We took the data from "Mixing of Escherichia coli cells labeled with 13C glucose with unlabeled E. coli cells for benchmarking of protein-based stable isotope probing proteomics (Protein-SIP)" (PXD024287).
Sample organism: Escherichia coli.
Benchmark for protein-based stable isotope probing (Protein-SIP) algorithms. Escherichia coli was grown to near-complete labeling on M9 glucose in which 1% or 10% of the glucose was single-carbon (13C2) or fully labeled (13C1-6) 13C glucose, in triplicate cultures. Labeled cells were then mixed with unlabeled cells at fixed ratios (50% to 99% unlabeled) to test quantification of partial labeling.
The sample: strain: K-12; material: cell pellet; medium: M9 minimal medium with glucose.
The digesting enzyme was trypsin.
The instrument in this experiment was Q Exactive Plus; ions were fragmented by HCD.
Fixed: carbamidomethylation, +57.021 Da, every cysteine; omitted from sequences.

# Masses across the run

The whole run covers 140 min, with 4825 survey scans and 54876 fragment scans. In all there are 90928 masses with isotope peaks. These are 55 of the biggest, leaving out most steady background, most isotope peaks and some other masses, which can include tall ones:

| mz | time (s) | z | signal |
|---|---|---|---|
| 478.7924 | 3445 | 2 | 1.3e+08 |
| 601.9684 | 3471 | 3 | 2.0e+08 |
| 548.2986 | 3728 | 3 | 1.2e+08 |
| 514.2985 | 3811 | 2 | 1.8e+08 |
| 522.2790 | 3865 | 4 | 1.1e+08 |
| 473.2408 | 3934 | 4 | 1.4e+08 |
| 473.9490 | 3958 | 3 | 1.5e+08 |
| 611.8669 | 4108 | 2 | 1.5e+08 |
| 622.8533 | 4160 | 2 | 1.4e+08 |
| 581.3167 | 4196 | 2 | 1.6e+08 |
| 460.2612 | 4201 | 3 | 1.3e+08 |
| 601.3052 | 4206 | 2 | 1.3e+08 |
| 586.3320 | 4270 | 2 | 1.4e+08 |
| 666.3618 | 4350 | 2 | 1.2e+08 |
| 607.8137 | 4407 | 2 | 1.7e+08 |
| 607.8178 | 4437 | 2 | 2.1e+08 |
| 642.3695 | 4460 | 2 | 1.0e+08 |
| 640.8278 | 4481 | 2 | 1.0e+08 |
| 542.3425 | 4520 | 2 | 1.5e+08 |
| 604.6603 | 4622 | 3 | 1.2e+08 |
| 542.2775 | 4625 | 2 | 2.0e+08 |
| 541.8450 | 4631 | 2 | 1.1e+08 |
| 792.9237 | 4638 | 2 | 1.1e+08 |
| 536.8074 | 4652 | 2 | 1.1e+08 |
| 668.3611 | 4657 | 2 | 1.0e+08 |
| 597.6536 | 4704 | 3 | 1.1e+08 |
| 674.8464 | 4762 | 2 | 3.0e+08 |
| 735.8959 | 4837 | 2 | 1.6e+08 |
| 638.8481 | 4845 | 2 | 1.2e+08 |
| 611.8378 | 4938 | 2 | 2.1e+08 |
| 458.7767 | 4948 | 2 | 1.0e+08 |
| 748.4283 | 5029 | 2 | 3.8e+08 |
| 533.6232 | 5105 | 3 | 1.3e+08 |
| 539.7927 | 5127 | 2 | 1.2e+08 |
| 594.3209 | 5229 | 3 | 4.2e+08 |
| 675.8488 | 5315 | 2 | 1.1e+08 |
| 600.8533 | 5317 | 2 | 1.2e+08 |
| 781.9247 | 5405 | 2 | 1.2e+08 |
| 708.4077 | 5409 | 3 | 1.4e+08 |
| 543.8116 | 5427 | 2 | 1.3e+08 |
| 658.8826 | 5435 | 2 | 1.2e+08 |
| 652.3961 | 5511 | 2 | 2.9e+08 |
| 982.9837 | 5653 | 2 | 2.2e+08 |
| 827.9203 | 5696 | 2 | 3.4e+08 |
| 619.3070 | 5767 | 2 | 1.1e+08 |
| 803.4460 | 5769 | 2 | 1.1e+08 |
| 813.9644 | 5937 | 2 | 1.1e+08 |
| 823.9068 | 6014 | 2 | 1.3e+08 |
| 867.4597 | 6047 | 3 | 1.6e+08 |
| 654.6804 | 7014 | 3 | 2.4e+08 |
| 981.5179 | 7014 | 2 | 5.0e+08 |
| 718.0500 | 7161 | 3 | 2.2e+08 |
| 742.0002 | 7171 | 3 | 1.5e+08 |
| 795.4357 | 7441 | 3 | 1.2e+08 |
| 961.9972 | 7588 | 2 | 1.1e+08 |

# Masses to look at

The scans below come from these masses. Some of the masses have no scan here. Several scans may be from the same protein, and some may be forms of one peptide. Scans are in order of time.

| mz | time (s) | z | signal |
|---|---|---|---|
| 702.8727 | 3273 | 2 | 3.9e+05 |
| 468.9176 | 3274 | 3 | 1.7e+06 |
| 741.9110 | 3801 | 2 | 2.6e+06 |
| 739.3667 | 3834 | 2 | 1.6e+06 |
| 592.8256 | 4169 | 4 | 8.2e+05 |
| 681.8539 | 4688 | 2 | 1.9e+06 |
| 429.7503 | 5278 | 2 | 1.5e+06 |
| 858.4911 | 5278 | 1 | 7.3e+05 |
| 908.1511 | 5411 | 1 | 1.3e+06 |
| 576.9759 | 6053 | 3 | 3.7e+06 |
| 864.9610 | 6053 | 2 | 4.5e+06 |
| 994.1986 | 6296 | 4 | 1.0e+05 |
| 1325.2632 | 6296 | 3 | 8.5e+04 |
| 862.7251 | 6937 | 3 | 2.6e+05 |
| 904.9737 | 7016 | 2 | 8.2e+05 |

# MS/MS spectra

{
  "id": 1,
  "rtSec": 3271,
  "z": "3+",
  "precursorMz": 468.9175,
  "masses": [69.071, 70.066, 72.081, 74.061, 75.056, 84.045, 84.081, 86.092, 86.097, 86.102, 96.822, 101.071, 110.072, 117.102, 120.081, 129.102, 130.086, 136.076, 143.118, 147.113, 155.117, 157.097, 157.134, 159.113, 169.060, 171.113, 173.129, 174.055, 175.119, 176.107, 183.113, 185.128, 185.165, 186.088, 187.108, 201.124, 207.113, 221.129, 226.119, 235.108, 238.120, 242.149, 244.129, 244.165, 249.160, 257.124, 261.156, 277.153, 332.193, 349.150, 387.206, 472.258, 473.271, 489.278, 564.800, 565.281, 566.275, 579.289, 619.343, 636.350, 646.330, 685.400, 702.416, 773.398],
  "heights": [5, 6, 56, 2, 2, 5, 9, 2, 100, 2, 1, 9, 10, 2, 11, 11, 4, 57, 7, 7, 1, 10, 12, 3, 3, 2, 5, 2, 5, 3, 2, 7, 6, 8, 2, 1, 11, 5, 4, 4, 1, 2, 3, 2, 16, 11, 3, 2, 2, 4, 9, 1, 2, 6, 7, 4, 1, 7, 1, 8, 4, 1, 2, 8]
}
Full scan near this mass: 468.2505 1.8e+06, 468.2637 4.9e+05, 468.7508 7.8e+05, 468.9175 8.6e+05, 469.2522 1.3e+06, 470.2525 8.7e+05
Ion assignments: 175.119 is y(1) +R, 489.278 is y(4) +VNT, 636.350 is y(5) +F, 773.398 is y(6) +H, 387.206 is y(6)^2, 472.258 is y(8)^2 +AV, 564.800 is y(10)^2 +GQ, 646.330 is y(11)^2 +Y, 277.153 is b(2) +IY, 249.160 is a(2), 143.118 is int AV-CO, 171.113 is int AV, 186.088 is int GQ, 257.124 is int GQA, 349.150 is int YGQ, 72.081 is imm. V, 74.061 is imm. T, 84.045 is imm. Q-NH3, 86.097 is imm. L/I, 101.071 is imm. Q, 110.072 is imm. H, 120.081 is imm. F, 136.076 is imm. Y
Top hit: IYGQAVHFVNTR
Match confidence: secure, 99%
Competing matches: nothing close

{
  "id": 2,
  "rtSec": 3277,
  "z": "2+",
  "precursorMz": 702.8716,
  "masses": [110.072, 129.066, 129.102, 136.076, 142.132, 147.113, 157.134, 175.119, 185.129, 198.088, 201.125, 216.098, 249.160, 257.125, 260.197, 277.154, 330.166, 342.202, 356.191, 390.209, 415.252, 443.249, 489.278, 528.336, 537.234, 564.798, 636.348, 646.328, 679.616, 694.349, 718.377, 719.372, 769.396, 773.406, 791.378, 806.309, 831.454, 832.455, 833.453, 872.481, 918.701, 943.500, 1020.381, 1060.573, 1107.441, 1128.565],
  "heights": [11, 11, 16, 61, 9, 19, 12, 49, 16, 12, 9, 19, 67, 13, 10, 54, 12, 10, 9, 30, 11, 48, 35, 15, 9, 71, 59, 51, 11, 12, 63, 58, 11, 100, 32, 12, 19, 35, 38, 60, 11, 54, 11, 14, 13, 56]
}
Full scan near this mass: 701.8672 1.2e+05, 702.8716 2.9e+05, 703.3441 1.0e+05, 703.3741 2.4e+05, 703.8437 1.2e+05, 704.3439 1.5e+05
The same neutral mass as scan 1, at another charge and at about the same time. Shared peaks include scan 1's b(2), y(1), y(4), y(5), y(6), y(10)^2 and y(11)^2.
Ion assignments: 175.119 is y(1) +R, 390.209 is y(3) +NT, 489.278 is y(4) +V, 636.348 is y(5) +F, 773.406 is y(6) +H, 872.481 is y(7) +V, 943.500 is y(8) +A, 564.798 is y(10)^2 +GQ, 646.328 is y(11)^2 +Y, 277.154 is b(2) +IY, 769.396 is b(7), 249.160 is a(2), 198.088 is int NT-H2O, 216.098 is int NT, 257.125 is int GQA, 356.191 is int GQAV, 110.072 is imm. H, 136.076 is imm. Y
Top hit: IYGQAVHFVNTR
Match confidence: secure, 99%
Competing matches: nothing close

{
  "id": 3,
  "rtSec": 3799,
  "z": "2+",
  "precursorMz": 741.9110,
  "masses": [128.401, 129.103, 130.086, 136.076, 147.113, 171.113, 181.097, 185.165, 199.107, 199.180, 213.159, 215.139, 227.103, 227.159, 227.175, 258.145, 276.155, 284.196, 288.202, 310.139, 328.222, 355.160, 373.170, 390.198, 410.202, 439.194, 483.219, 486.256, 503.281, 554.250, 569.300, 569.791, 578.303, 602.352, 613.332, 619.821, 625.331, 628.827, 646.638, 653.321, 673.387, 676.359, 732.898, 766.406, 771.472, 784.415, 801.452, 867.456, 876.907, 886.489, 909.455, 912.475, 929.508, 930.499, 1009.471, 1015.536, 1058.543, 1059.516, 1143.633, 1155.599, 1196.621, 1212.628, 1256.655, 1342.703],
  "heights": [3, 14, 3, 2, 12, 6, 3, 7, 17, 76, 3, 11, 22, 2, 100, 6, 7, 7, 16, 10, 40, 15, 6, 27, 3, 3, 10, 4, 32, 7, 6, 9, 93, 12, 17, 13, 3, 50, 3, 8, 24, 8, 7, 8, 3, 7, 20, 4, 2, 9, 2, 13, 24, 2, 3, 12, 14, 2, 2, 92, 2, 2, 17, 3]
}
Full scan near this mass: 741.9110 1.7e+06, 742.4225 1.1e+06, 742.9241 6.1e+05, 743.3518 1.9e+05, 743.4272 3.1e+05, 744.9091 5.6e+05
Ion assignments: 147.113 is y(1) +K, 276.155 is y(2) +E, 390.198 is y(3) +N, 503.281 is y(4) +L, 602.352 is y(5) +V, 673.387 is y(6) +A, 801.452 is y(7) +Q, 929.508 is y(8) +Q, 1058.543 is y(9) +E, 1155.599 is y(10) +P, 578.303 is y(10)^2, 1256.655 is y(11) +T, 628.827 is y(11)^2, 227.175 is b(2) +LL, 328.222 is b(3) +T, 129.103 is y(1)-H2O, 130.086 is y(1)-NH3, 258.145 is y(2)-H2O, 373.170 is y(3)-NH3, 486.256 is y(4)-NH3, 784.415 is y(7)-NH3, 912.475 is y(8)-NH3, 569.300 is y(10)-H2O^2, 569.791 is y(10)-NH3^2, 619.821 is y(11)-H2O^2, 676.359 is y(12)-H2O^2, 199.180 is a(2), 171.113 is int AV, 181.097 is int TP-H2O, 185.165 is int VL-CO, 199.107 is int TP, 213.159 is int VL, 215.139 is int LT, 227.103 is int PE, 284.196 is int AVL, 355.160 is int PEQ, 483.219 is int PEQQ, 653.321 is int PEQQAV
Top hit: LLTPEQQAVLNEK
Match confidence: secure, 99%
Competing matches: nothing close

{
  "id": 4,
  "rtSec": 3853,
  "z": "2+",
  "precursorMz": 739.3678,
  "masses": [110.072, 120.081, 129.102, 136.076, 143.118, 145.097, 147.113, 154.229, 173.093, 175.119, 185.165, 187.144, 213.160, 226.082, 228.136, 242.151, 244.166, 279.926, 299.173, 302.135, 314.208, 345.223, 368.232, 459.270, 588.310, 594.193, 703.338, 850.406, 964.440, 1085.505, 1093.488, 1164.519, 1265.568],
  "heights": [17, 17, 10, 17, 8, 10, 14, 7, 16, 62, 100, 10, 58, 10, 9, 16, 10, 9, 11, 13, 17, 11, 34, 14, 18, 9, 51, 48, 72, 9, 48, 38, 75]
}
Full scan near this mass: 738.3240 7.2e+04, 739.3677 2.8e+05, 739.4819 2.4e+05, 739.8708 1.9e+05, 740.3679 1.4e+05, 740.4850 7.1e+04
Ion assignments: 175.119 is y(1) +R, 345.223 is y(3) +AV, 459.270 is y(4) +N, 588.310 is y(5) +E, 703.338 is y(6) +D, 850.406 is y(7) +F, 964.440 is y(8) +N, 1093.488 is y(9) +E, 1164.519 is y(10) +A, 1265.568 is y(11) +T, 213.160 is b(2) +LV, 314.208 is b(3) +T, 185.165 is a(2), 145.097 is int TA-CO, 173.093 is int TA, 302.135 is int TAE, 120.081 is imm. F
Top hit: LVTAENFDENAVR
Match confidence: secure, 99%
Competing matches: nothing close

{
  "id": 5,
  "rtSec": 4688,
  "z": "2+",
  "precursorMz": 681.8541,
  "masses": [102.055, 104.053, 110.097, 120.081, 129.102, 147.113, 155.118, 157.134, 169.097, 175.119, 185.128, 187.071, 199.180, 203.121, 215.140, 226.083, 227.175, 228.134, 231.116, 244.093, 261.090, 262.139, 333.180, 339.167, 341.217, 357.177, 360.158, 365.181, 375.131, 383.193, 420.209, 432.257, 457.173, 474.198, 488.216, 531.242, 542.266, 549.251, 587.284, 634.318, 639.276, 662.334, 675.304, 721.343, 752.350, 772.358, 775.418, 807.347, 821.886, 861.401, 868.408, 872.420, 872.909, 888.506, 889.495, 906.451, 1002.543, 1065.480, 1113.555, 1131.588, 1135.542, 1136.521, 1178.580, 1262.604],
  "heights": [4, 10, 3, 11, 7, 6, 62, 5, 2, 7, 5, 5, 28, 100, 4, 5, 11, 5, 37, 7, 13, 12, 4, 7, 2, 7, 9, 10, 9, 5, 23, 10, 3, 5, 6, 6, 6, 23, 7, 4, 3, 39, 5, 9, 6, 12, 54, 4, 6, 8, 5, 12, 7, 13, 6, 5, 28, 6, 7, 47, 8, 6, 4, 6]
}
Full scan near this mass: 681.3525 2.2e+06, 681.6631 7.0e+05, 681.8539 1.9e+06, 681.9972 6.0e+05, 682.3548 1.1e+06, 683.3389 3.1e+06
Ion assignments: 147.113 is y(1) +K, 262.139 is y(2) +D, 333.180 is y(3) +A, 420.209 is y(4) +S, 549.251 is y(5) +E, 662.334 is y(6) +L, 775.418 is y(7) +L, 888.506 is y(8) +L, 1002.543 is y(9) +N, 1131.588 is y(10) +E, 231.116 is b(2) +VM, 360.158 is b(3) +E, 474.198 is b(4) +N, 587.284 is b(5) +L, 129.102 is y(1)-H2O, 531.242 is y(5)-H2O, 457.173 is b(4)-NH3, 203.121 is a(2), 187.071 is int AD, 199.180 is int LL-CO, 226.083 is int EN-H2O, 227.175 is int LL, 228.134 is int NL, 244.093 is int EN, 261.090 is int ME, 339.167 is int ENL-H2O, 341.217 is int NLL, 357.177 is int ENL, 375.131 is int MEN, 488.216 is int MENL, 102.055 is imm. E, 104.053 is imm. M
Top hit: VMENLLLESADK picked at isotope +1
Match confidence: probable, 90%
Competing matches: nothing close

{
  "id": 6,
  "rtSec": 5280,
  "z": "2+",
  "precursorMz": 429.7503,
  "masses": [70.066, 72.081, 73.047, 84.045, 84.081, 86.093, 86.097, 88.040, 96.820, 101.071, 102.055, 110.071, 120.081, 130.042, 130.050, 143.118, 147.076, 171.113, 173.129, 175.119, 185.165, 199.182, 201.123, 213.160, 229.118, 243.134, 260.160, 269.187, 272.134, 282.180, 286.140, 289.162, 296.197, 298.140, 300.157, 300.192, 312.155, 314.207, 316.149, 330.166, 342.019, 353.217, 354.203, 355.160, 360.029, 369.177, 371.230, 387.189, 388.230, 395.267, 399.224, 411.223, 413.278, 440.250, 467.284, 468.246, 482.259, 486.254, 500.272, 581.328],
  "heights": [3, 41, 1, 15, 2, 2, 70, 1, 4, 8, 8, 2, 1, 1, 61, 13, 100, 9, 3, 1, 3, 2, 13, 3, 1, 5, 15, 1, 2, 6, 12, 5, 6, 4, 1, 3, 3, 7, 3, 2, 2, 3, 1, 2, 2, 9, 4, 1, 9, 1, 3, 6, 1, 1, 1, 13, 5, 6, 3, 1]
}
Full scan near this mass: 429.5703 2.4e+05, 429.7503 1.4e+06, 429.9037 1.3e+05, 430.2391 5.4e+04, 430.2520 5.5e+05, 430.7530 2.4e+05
Ion assignments: 147.076 is y(1) +Q, 260.160 is y(2) +L, 171.113 is b(2) +VA, 286.140 is b(3) +D, 399.224 is b(4) +I, 486.254 is b(5) +S, 130.050 is y(1)-NH3, 243.134 is y(2)-NH3, 468.246 is b(5)-H2O, 581.328 is b(6)-H2O, 143.118 is a(2), 371.230 is a(4), 173.129 is int IS-CO, 201.123 is int IS, 229.118 is int DI, 296.197 is int ISL-H2O, 298.140 is int DIS-H2O, 300.157 is int ADI, 314.207 is int ISL, 316.149 is int DIS, 387.189 is int ADIS, 72.081 is imm. V, 84.045 is imm. Q-NH3, 86.097 is imm. L/I, 88.040 is imm. D, 101.071 is imm. Q
Top hit: VADISLLQ
Match confidence: secure, 99%
Competing matches: nothing close

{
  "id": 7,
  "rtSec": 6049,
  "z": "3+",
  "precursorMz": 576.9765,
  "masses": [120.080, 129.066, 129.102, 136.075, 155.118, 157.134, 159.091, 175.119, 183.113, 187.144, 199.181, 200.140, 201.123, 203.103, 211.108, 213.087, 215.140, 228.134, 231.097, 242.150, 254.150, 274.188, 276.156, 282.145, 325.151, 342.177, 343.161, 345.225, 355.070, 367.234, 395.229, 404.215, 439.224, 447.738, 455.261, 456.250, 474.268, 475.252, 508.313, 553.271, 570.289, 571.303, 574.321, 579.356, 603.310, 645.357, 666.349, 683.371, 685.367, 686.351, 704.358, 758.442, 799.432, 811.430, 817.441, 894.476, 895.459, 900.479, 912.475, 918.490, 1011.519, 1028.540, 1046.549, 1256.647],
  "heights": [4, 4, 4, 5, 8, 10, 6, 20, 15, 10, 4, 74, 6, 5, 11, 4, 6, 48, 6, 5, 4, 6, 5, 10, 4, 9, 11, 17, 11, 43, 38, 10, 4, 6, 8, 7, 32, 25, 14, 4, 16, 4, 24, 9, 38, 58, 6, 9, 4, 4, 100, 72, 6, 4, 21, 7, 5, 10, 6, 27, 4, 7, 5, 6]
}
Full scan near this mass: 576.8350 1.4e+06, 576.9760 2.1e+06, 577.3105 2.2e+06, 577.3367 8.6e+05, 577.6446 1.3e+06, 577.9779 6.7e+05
Ion assignments: 175.119 is y(1) +R, 274.188 is y(2) +V, 345.225 is y(3) +A, 474.268 is y(4) +E, 603.310 is y(5) +E, 704.358 is y(6) +T, 817.441 is y(7) +L, 918.490 is y(8) +T, 1046.549 is y(9) +Q, 228.134 is b(2) +NL, 342.177 is b(3) +N, 455.261 is b(4) +L, 570.289 is b(5) +D, 683.371 is b(6) +L, 811.430 is b(7) +Q, 912.475 is b(8) +T, 686.351 is y(6)-H2O, 799.432 is y(7)-H2O, 900.479 is y(8)-H2O, 1028.540 is y(9)-H2O, 1256.647 is y(11)-H2O, 685.367 is y(12)-H2O^2, 211.108 is b(2)-NH3, 325.151 is b(3)-NH3, 666.349 is b(6)-NH3, 894.476 is b(8)-H2O, 895.459 is b(8)-NH3, 200.140 is a(2), 571.303 is parent-NH3^3, 187.144 is int TL-CO, 203.103 is int TE-CO, 213.087 is int TE-H2O, 215.140 is int TL, 231.097 is int TE, 242.150 is int LQ, 343.161 is int NLD, 456.250 is int LNLD
Top hit: NLNLDLQTLTEEAVR
Match confidence: secure, 99%
Competing matches: nothing close

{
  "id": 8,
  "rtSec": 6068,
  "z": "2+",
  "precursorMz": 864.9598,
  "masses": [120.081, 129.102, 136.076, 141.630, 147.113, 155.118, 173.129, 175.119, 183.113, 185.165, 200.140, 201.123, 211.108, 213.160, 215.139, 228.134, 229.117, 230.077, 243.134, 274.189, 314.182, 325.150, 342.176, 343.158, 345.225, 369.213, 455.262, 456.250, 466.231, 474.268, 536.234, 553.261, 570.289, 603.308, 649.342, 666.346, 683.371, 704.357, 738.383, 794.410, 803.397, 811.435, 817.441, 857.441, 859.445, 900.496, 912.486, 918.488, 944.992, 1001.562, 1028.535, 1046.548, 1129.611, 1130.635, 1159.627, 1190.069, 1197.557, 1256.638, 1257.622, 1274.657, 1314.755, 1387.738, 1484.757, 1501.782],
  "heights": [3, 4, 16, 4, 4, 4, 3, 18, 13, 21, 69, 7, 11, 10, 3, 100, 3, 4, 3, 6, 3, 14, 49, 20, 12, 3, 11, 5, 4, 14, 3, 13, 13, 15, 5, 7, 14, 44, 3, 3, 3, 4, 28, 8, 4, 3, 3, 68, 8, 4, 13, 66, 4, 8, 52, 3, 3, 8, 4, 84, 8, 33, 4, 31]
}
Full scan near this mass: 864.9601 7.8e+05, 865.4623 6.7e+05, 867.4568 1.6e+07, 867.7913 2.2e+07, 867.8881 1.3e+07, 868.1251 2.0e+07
The same neutral mass as scan 7, in a different charge state and at about the same time. The peaks in common include scan 7's y(2), y(3), y(4), y(5), y(6), y(7), y(8) and y(9).
Ion assignments: 175.119 is y(1) +R, 274.189 is y(2) +V, 345.225 is y(3) +A, 474.268 is y(4) +E, 603.308 is y(5) +E, 704.357 is y(6) +T, 817.441 is y(7) +L, 918.488 is y(8) +T, 1046.548 is y(9) +Q, 1159.627 is y(10) +L, 1274.657 is y(11) +D, 1387.738 is y(12) +L, 1501.782 is y(13) +N, 228.134 is b(2) +NL, 342.176 is b(3) +N, 455.262 is b(4) +L, 570.289 is b(5) +D, 683.371 is b(6) +L, 811.435 is b(7) +Q, 912.486 is b(8) +T, 456.250 is y(4)-H2O, 1028.535 is y(9)-H2O, 1256.638 is y(11)-H2O, 1257.622 is y(11)-NH3, 1484.757 is y(13)-NH3, 211.108 is b(2)-NH3, 325.150 is b(3)-NH3, 553.261 is b(5)-NH3, 666.346 is b(6)-NH3, 794.410 is b(7)-NH3, 200.140 is a(2), 314.182 is a(3), 201.123 is int LD-CO, 215.139 is int TL, 229.117 is int LD, 343.158 is int NLD
Top hit: NLNLDLQTLTEEAVR
Match confidence: secure, 99%
Competing matches: nothing close

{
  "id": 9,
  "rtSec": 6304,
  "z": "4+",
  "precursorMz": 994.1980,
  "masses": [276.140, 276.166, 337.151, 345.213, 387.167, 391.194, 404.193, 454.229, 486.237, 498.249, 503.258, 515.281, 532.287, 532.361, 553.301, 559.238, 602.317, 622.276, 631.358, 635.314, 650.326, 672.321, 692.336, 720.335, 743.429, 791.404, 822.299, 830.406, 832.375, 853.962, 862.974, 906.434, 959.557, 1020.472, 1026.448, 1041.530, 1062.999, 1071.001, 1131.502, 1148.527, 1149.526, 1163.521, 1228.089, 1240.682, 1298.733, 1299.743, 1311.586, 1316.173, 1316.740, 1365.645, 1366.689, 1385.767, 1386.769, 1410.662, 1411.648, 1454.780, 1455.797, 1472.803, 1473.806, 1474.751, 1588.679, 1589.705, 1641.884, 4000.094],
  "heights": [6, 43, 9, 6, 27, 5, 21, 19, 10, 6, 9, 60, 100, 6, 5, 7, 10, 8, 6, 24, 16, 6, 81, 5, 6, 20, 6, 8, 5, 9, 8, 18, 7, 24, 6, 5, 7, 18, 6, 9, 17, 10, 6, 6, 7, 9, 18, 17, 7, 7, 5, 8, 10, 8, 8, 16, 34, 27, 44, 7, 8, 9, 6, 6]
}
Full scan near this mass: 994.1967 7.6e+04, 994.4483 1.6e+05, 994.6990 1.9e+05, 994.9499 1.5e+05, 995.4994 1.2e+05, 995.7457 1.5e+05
Ion assignments: 276.166 is y(2) +TR, 391.194 is y(3) +D, 635.314 is y(5) +PF, 692.336 is y(6) +G, 791.404 is y(7) +V, 906.434 is y(8) +D, 1020.472 is y(9) +N, 1148.527 is y(10) +Q, 1311.586 is y(11) +Y, 1588.679 is y(13) +NY, 1071.001 is y(18)^2, 404.193 is b(3) +QFQ, 503.258 is b(4) +V, 650.326 is b(5) +F, 1131.502 is y(10)-NH3, 387.167 is b(3)-NH3, 486.237 is b(4)-NH3, 720.335 is b(6)-NH3, 454.229 is int PQLD, 553.301 is int PQLDV
Top hit: QFQVFSEQNTSSYSAEPQLDVNYYQNDVGPFDTR
Match confidence: probable, 90%
Competing matches: nothing close

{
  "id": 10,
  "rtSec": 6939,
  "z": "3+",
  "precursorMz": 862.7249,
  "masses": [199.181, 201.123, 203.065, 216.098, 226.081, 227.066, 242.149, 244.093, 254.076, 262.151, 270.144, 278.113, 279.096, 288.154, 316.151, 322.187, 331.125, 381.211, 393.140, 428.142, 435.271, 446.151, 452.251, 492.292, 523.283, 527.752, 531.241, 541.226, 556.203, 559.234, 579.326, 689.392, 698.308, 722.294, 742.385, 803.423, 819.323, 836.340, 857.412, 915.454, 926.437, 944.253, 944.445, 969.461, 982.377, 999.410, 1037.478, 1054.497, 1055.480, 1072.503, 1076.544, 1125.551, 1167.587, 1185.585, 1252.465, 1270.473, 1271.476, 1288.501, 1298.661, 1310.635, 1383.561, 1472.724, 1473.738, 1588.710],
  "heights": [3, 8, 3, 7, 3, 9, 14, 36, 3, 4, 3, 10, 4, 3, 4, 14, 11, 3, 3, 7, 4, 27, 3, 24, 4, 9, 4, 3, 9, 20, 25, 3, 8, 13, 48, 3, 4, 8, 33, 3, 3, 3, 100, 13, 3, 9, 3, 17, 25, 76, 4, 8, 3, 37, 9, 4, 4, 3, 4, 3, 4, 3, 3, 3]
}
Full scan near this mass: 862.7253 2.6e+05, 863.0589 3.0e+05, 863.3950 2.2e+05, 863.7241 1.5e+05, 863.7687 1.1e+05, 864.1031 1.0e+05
Ion assignments: 322.187 is y(2) +FR, 435.271 is y(3) +L, 492.292 is y(4) +G, 579.326 is y(5) +S, 742.385 is y(6) +Y, 857.412 is y(7) +D, 944.445 is y(8) +S, 1072.503 is y(9) +Q, 1185.585 is y(10) +L, 1298.661 is y(11) +L, 1472.724 is y(13) +SS, 244.093 is b(2) +DQ, 331.125 is b(3) +S, 446.151 is b(4) +D, 559.234 is b(5) +I, 722.294 is b(6) +Y, 836.340 is b(7) +N, 999.410 is b(8) +Y, 1288.501 is b(11) +DSS, 926.437 is y(8)-H2O, 1054.497 is y(9)-H2O, 1055.480 is y(9)-NH3, 527.752 is y(9)-H2O^2, 1167.587 is y(10)-H2O, 226.081 is b(2)-H2O, 227.066 is b(2)-NH3, 428.142 is b(4)-H2O, 541.226 is b(5)-H2O, 982.377 is b(8)-NH3, 1270.473 is b(11)-H2O, 1271.476 is b(11)-NH3, 1383.561 is b(12)-H2O, 216.098 is a(2), 531.241 is a(5), 201.123 is int SL, 203.065 is int SD, 242.149 is int LQ, 270.144 is int SSL-H2O, 278.113 is int YN, 279.096 is int YD, 288.154 is int SSL, 316.151 is int SDI, 393.140 is int NYD, 556.203 is int YNYD, 1473.738 is y(13) 13C
Top hit: DQSDIYNYDSSLLQSDYSGLFR
Match confidence: secure, 99%
Competing matches: nothing close

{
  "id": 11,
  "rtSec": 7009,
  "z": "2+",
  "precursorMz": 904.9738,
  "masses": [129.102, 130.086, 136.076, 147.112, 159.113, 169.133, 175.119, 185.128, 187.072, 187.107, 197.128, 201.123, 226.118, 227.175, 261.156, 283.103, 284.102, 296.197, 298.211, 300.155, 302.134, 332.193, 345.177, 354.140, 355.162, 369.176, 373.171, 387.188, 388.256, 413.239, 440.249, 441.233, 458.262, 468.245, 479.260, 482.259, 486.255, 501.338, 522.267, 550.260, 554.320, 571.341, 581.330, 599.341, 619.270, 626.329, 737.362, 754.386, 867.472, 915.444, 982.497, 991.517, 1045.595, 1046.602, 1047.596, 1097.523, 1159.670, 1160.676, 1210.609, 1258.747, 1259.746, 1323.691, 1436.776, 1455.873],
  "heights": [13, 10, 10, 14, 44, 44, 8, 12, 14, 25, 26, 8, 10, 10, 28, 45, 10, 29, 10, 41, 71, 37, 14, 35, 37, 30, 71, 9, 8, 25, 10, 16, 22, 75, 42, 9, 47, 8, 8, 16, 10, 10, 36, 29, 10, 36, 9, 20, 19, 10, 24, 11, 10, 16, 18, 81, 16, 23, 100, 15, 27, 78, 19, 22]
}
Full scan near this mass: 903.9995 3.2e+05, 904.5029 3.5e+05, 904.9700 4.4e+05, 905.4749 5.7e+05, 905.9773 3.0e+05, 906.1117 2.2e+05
Ion assignments: 147.112 is y(1) +K, 261.156 is y(2) +N, 332.193 is y(3) +A, 479.260 is y(4) +F, 626.329 is y(5) +F, 754.386 is y(6) +Q, 867.472 is y(7) +I, 982.497 is y(8) +D, 1097.523 is y(9) +D, 1210.609 is y(10) +I, 1323.691 is y(11) +L, 1436.776 is y(12) +L, 187.107 is b(2) +SV, 302.134 is b(3) +D, 373.171 is b(4) +A, 486.255 is b(5) +L, 599.341 is b(6) +L, 129.102 is y(1)-H2O, 130.086 is y(1)-NH3, 737.362 is y(6)-NH3, 355.162 is b(4)-H2O, 468.245 is b(5)-H2O, 581.330 is b(6)-H2O, 159.113 is a(2), 345.177 is a(4), 458.262 is a(5), 571.341 is a(6), 185.128 is int AL, 187.072 is int DA, 227.175 is int LL, 298.211 is int ALL, 300.155 is int DAL, 413.239 is int DALL
Top hit: SVDALLIDDIQFFANK
Match confidence: secure, 99%
Competing matches: nothing close

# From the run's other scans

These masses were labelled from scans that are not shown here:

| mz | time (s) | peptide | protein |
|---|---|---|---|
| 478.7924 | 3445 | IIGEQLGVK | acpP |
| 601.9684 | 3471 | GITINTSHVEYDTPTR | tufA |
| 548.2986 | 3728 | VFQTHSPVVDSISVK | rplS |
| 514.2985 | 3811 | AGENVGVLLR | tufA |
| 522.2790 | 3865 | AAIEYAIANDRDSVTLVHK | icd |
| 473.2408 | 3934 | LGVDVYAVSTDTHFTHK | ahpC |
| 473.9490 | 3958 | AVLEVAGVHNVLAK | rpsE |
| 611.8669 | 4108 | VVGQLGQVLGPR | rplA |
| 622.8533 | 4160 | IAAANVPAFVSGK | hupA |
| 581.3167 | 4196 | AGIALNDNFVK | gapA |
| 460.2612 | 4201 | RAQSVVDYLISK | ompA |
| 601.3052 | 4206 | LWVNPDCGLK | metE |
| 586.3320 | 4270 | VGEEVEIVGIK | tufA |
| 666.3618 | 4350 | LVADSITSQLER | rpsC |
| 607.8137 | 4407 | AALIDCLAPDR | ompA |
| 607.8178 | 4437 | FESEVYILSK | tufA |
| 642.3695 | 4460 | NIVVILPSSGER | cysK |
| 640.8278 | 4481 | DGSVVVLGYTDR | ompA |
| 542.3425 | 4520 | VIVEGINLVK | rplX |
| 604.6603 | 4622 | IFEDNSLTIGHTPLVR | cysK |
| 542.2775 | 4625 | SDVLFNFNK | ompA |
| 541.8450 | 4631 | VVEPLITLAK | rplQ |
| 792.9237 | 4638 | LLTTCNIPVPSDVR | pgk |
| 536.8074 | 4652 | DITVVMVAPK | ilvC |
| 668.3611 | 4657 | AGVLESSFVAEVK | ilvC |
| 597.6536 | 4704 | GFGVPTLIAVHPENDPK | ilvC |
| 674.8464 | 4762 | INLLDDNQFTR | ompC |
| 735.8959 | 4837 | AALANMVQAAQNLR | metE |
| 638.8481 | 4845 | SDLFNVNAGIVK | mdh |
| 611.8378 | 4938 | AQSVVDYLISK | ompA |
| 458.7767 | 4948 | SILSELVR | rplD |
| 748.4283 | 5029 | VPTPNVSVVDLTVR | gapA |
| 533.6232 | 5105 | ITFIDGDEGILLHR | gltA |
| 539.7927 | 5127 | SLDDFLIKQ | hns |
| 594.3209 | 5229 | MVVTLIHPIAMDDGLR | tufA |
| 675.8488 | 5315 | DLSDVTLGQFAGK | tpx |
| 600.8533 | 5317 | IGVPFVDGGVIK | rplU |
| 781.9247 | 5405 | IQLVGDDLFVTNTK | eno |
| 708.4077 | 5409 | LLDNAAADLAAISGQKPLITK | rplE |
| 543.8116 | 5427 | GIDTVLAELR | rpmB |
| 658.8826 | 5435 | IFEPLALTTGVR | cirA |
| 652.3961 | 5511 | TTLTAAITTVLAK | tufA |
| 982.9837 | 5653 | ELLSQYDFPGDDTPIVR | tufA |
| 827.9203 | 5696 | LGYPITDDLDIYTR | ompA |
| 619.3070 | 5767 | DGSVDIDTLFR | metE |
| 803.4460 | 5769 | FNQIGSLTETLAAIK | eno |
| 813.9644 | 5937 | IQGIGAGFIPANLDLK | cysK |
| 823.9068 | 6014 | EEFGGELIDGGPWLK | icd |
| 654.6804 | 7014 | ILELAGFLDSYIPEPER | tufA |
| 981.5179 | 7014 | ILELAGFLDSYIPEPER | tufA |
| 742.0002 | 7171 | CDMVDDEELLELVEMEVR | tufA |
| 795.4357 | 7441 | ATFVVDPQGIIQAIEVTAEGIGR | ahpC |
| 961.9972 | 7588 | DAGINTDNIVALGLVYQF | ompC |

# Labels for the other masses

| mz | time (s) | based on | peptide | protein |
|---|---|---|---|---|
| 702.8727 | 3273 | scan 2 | IYGQAVHFVNTR | lptD |
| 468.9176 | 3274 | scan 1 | IYGQAVHFVNTR | lptD |
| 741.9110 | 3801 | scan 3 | LLTPEQQAVLNEK | cpxP |
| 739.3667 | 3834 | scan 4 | LVTAENFDENAVR | cpxP |
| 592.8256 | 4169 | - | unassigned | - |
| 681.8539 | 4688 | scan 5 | VMENLLLESADK picked at isotope +1 | yjiA |
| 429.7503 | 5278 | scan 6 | VADISLLQ | glyS |
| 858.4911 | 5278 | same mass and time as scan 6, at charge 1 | VADISLLQ | glyS |
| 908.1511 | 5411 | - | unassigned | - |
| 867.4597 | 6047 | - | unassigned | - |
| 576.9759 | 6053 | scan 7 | NLNLDLQTLTEEAVR | glyS |
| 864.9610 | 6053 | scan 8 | NLNLDLQTLTEEAVR | glyS |
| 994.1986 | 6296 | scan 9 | QFQVFSEQNTSSYSAEPQLDVNYYQNDVGPFDTR | lptD |
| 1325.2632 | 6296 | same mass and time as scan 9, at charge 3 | QFQVFSEQNTSSYSAEPQLDVNYYQNDVGPFDTR | lptD |
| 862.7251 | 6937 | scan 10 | DQSDIYNYDSSLLQSDYSGLFR | lptD |
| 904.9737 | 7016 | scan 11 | SVDALLIDDIQFFANK | dnaA |
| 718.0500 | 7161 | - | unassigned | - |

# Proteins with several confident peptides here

- Scans 1, 2, 9 and 10: 3 peptides of LPS-assembly protein LptD (lptD, Q8XA13). These scans cover residues 376-421 and 521-542 of its 784 residues.
- Scans 3 and 4: 2 peptides of Periplasmic protein CpxP (cpxP, P0AE85). These scans cover residues 84-96 and 123-135 of its 166 residues.
- Scans 6, 7 and 8: 2 peptides of Glycine--tRNA ligase beta subunit (glyS, P00961). These scans cover residues 495-509 and 682-689 of its 689 residues.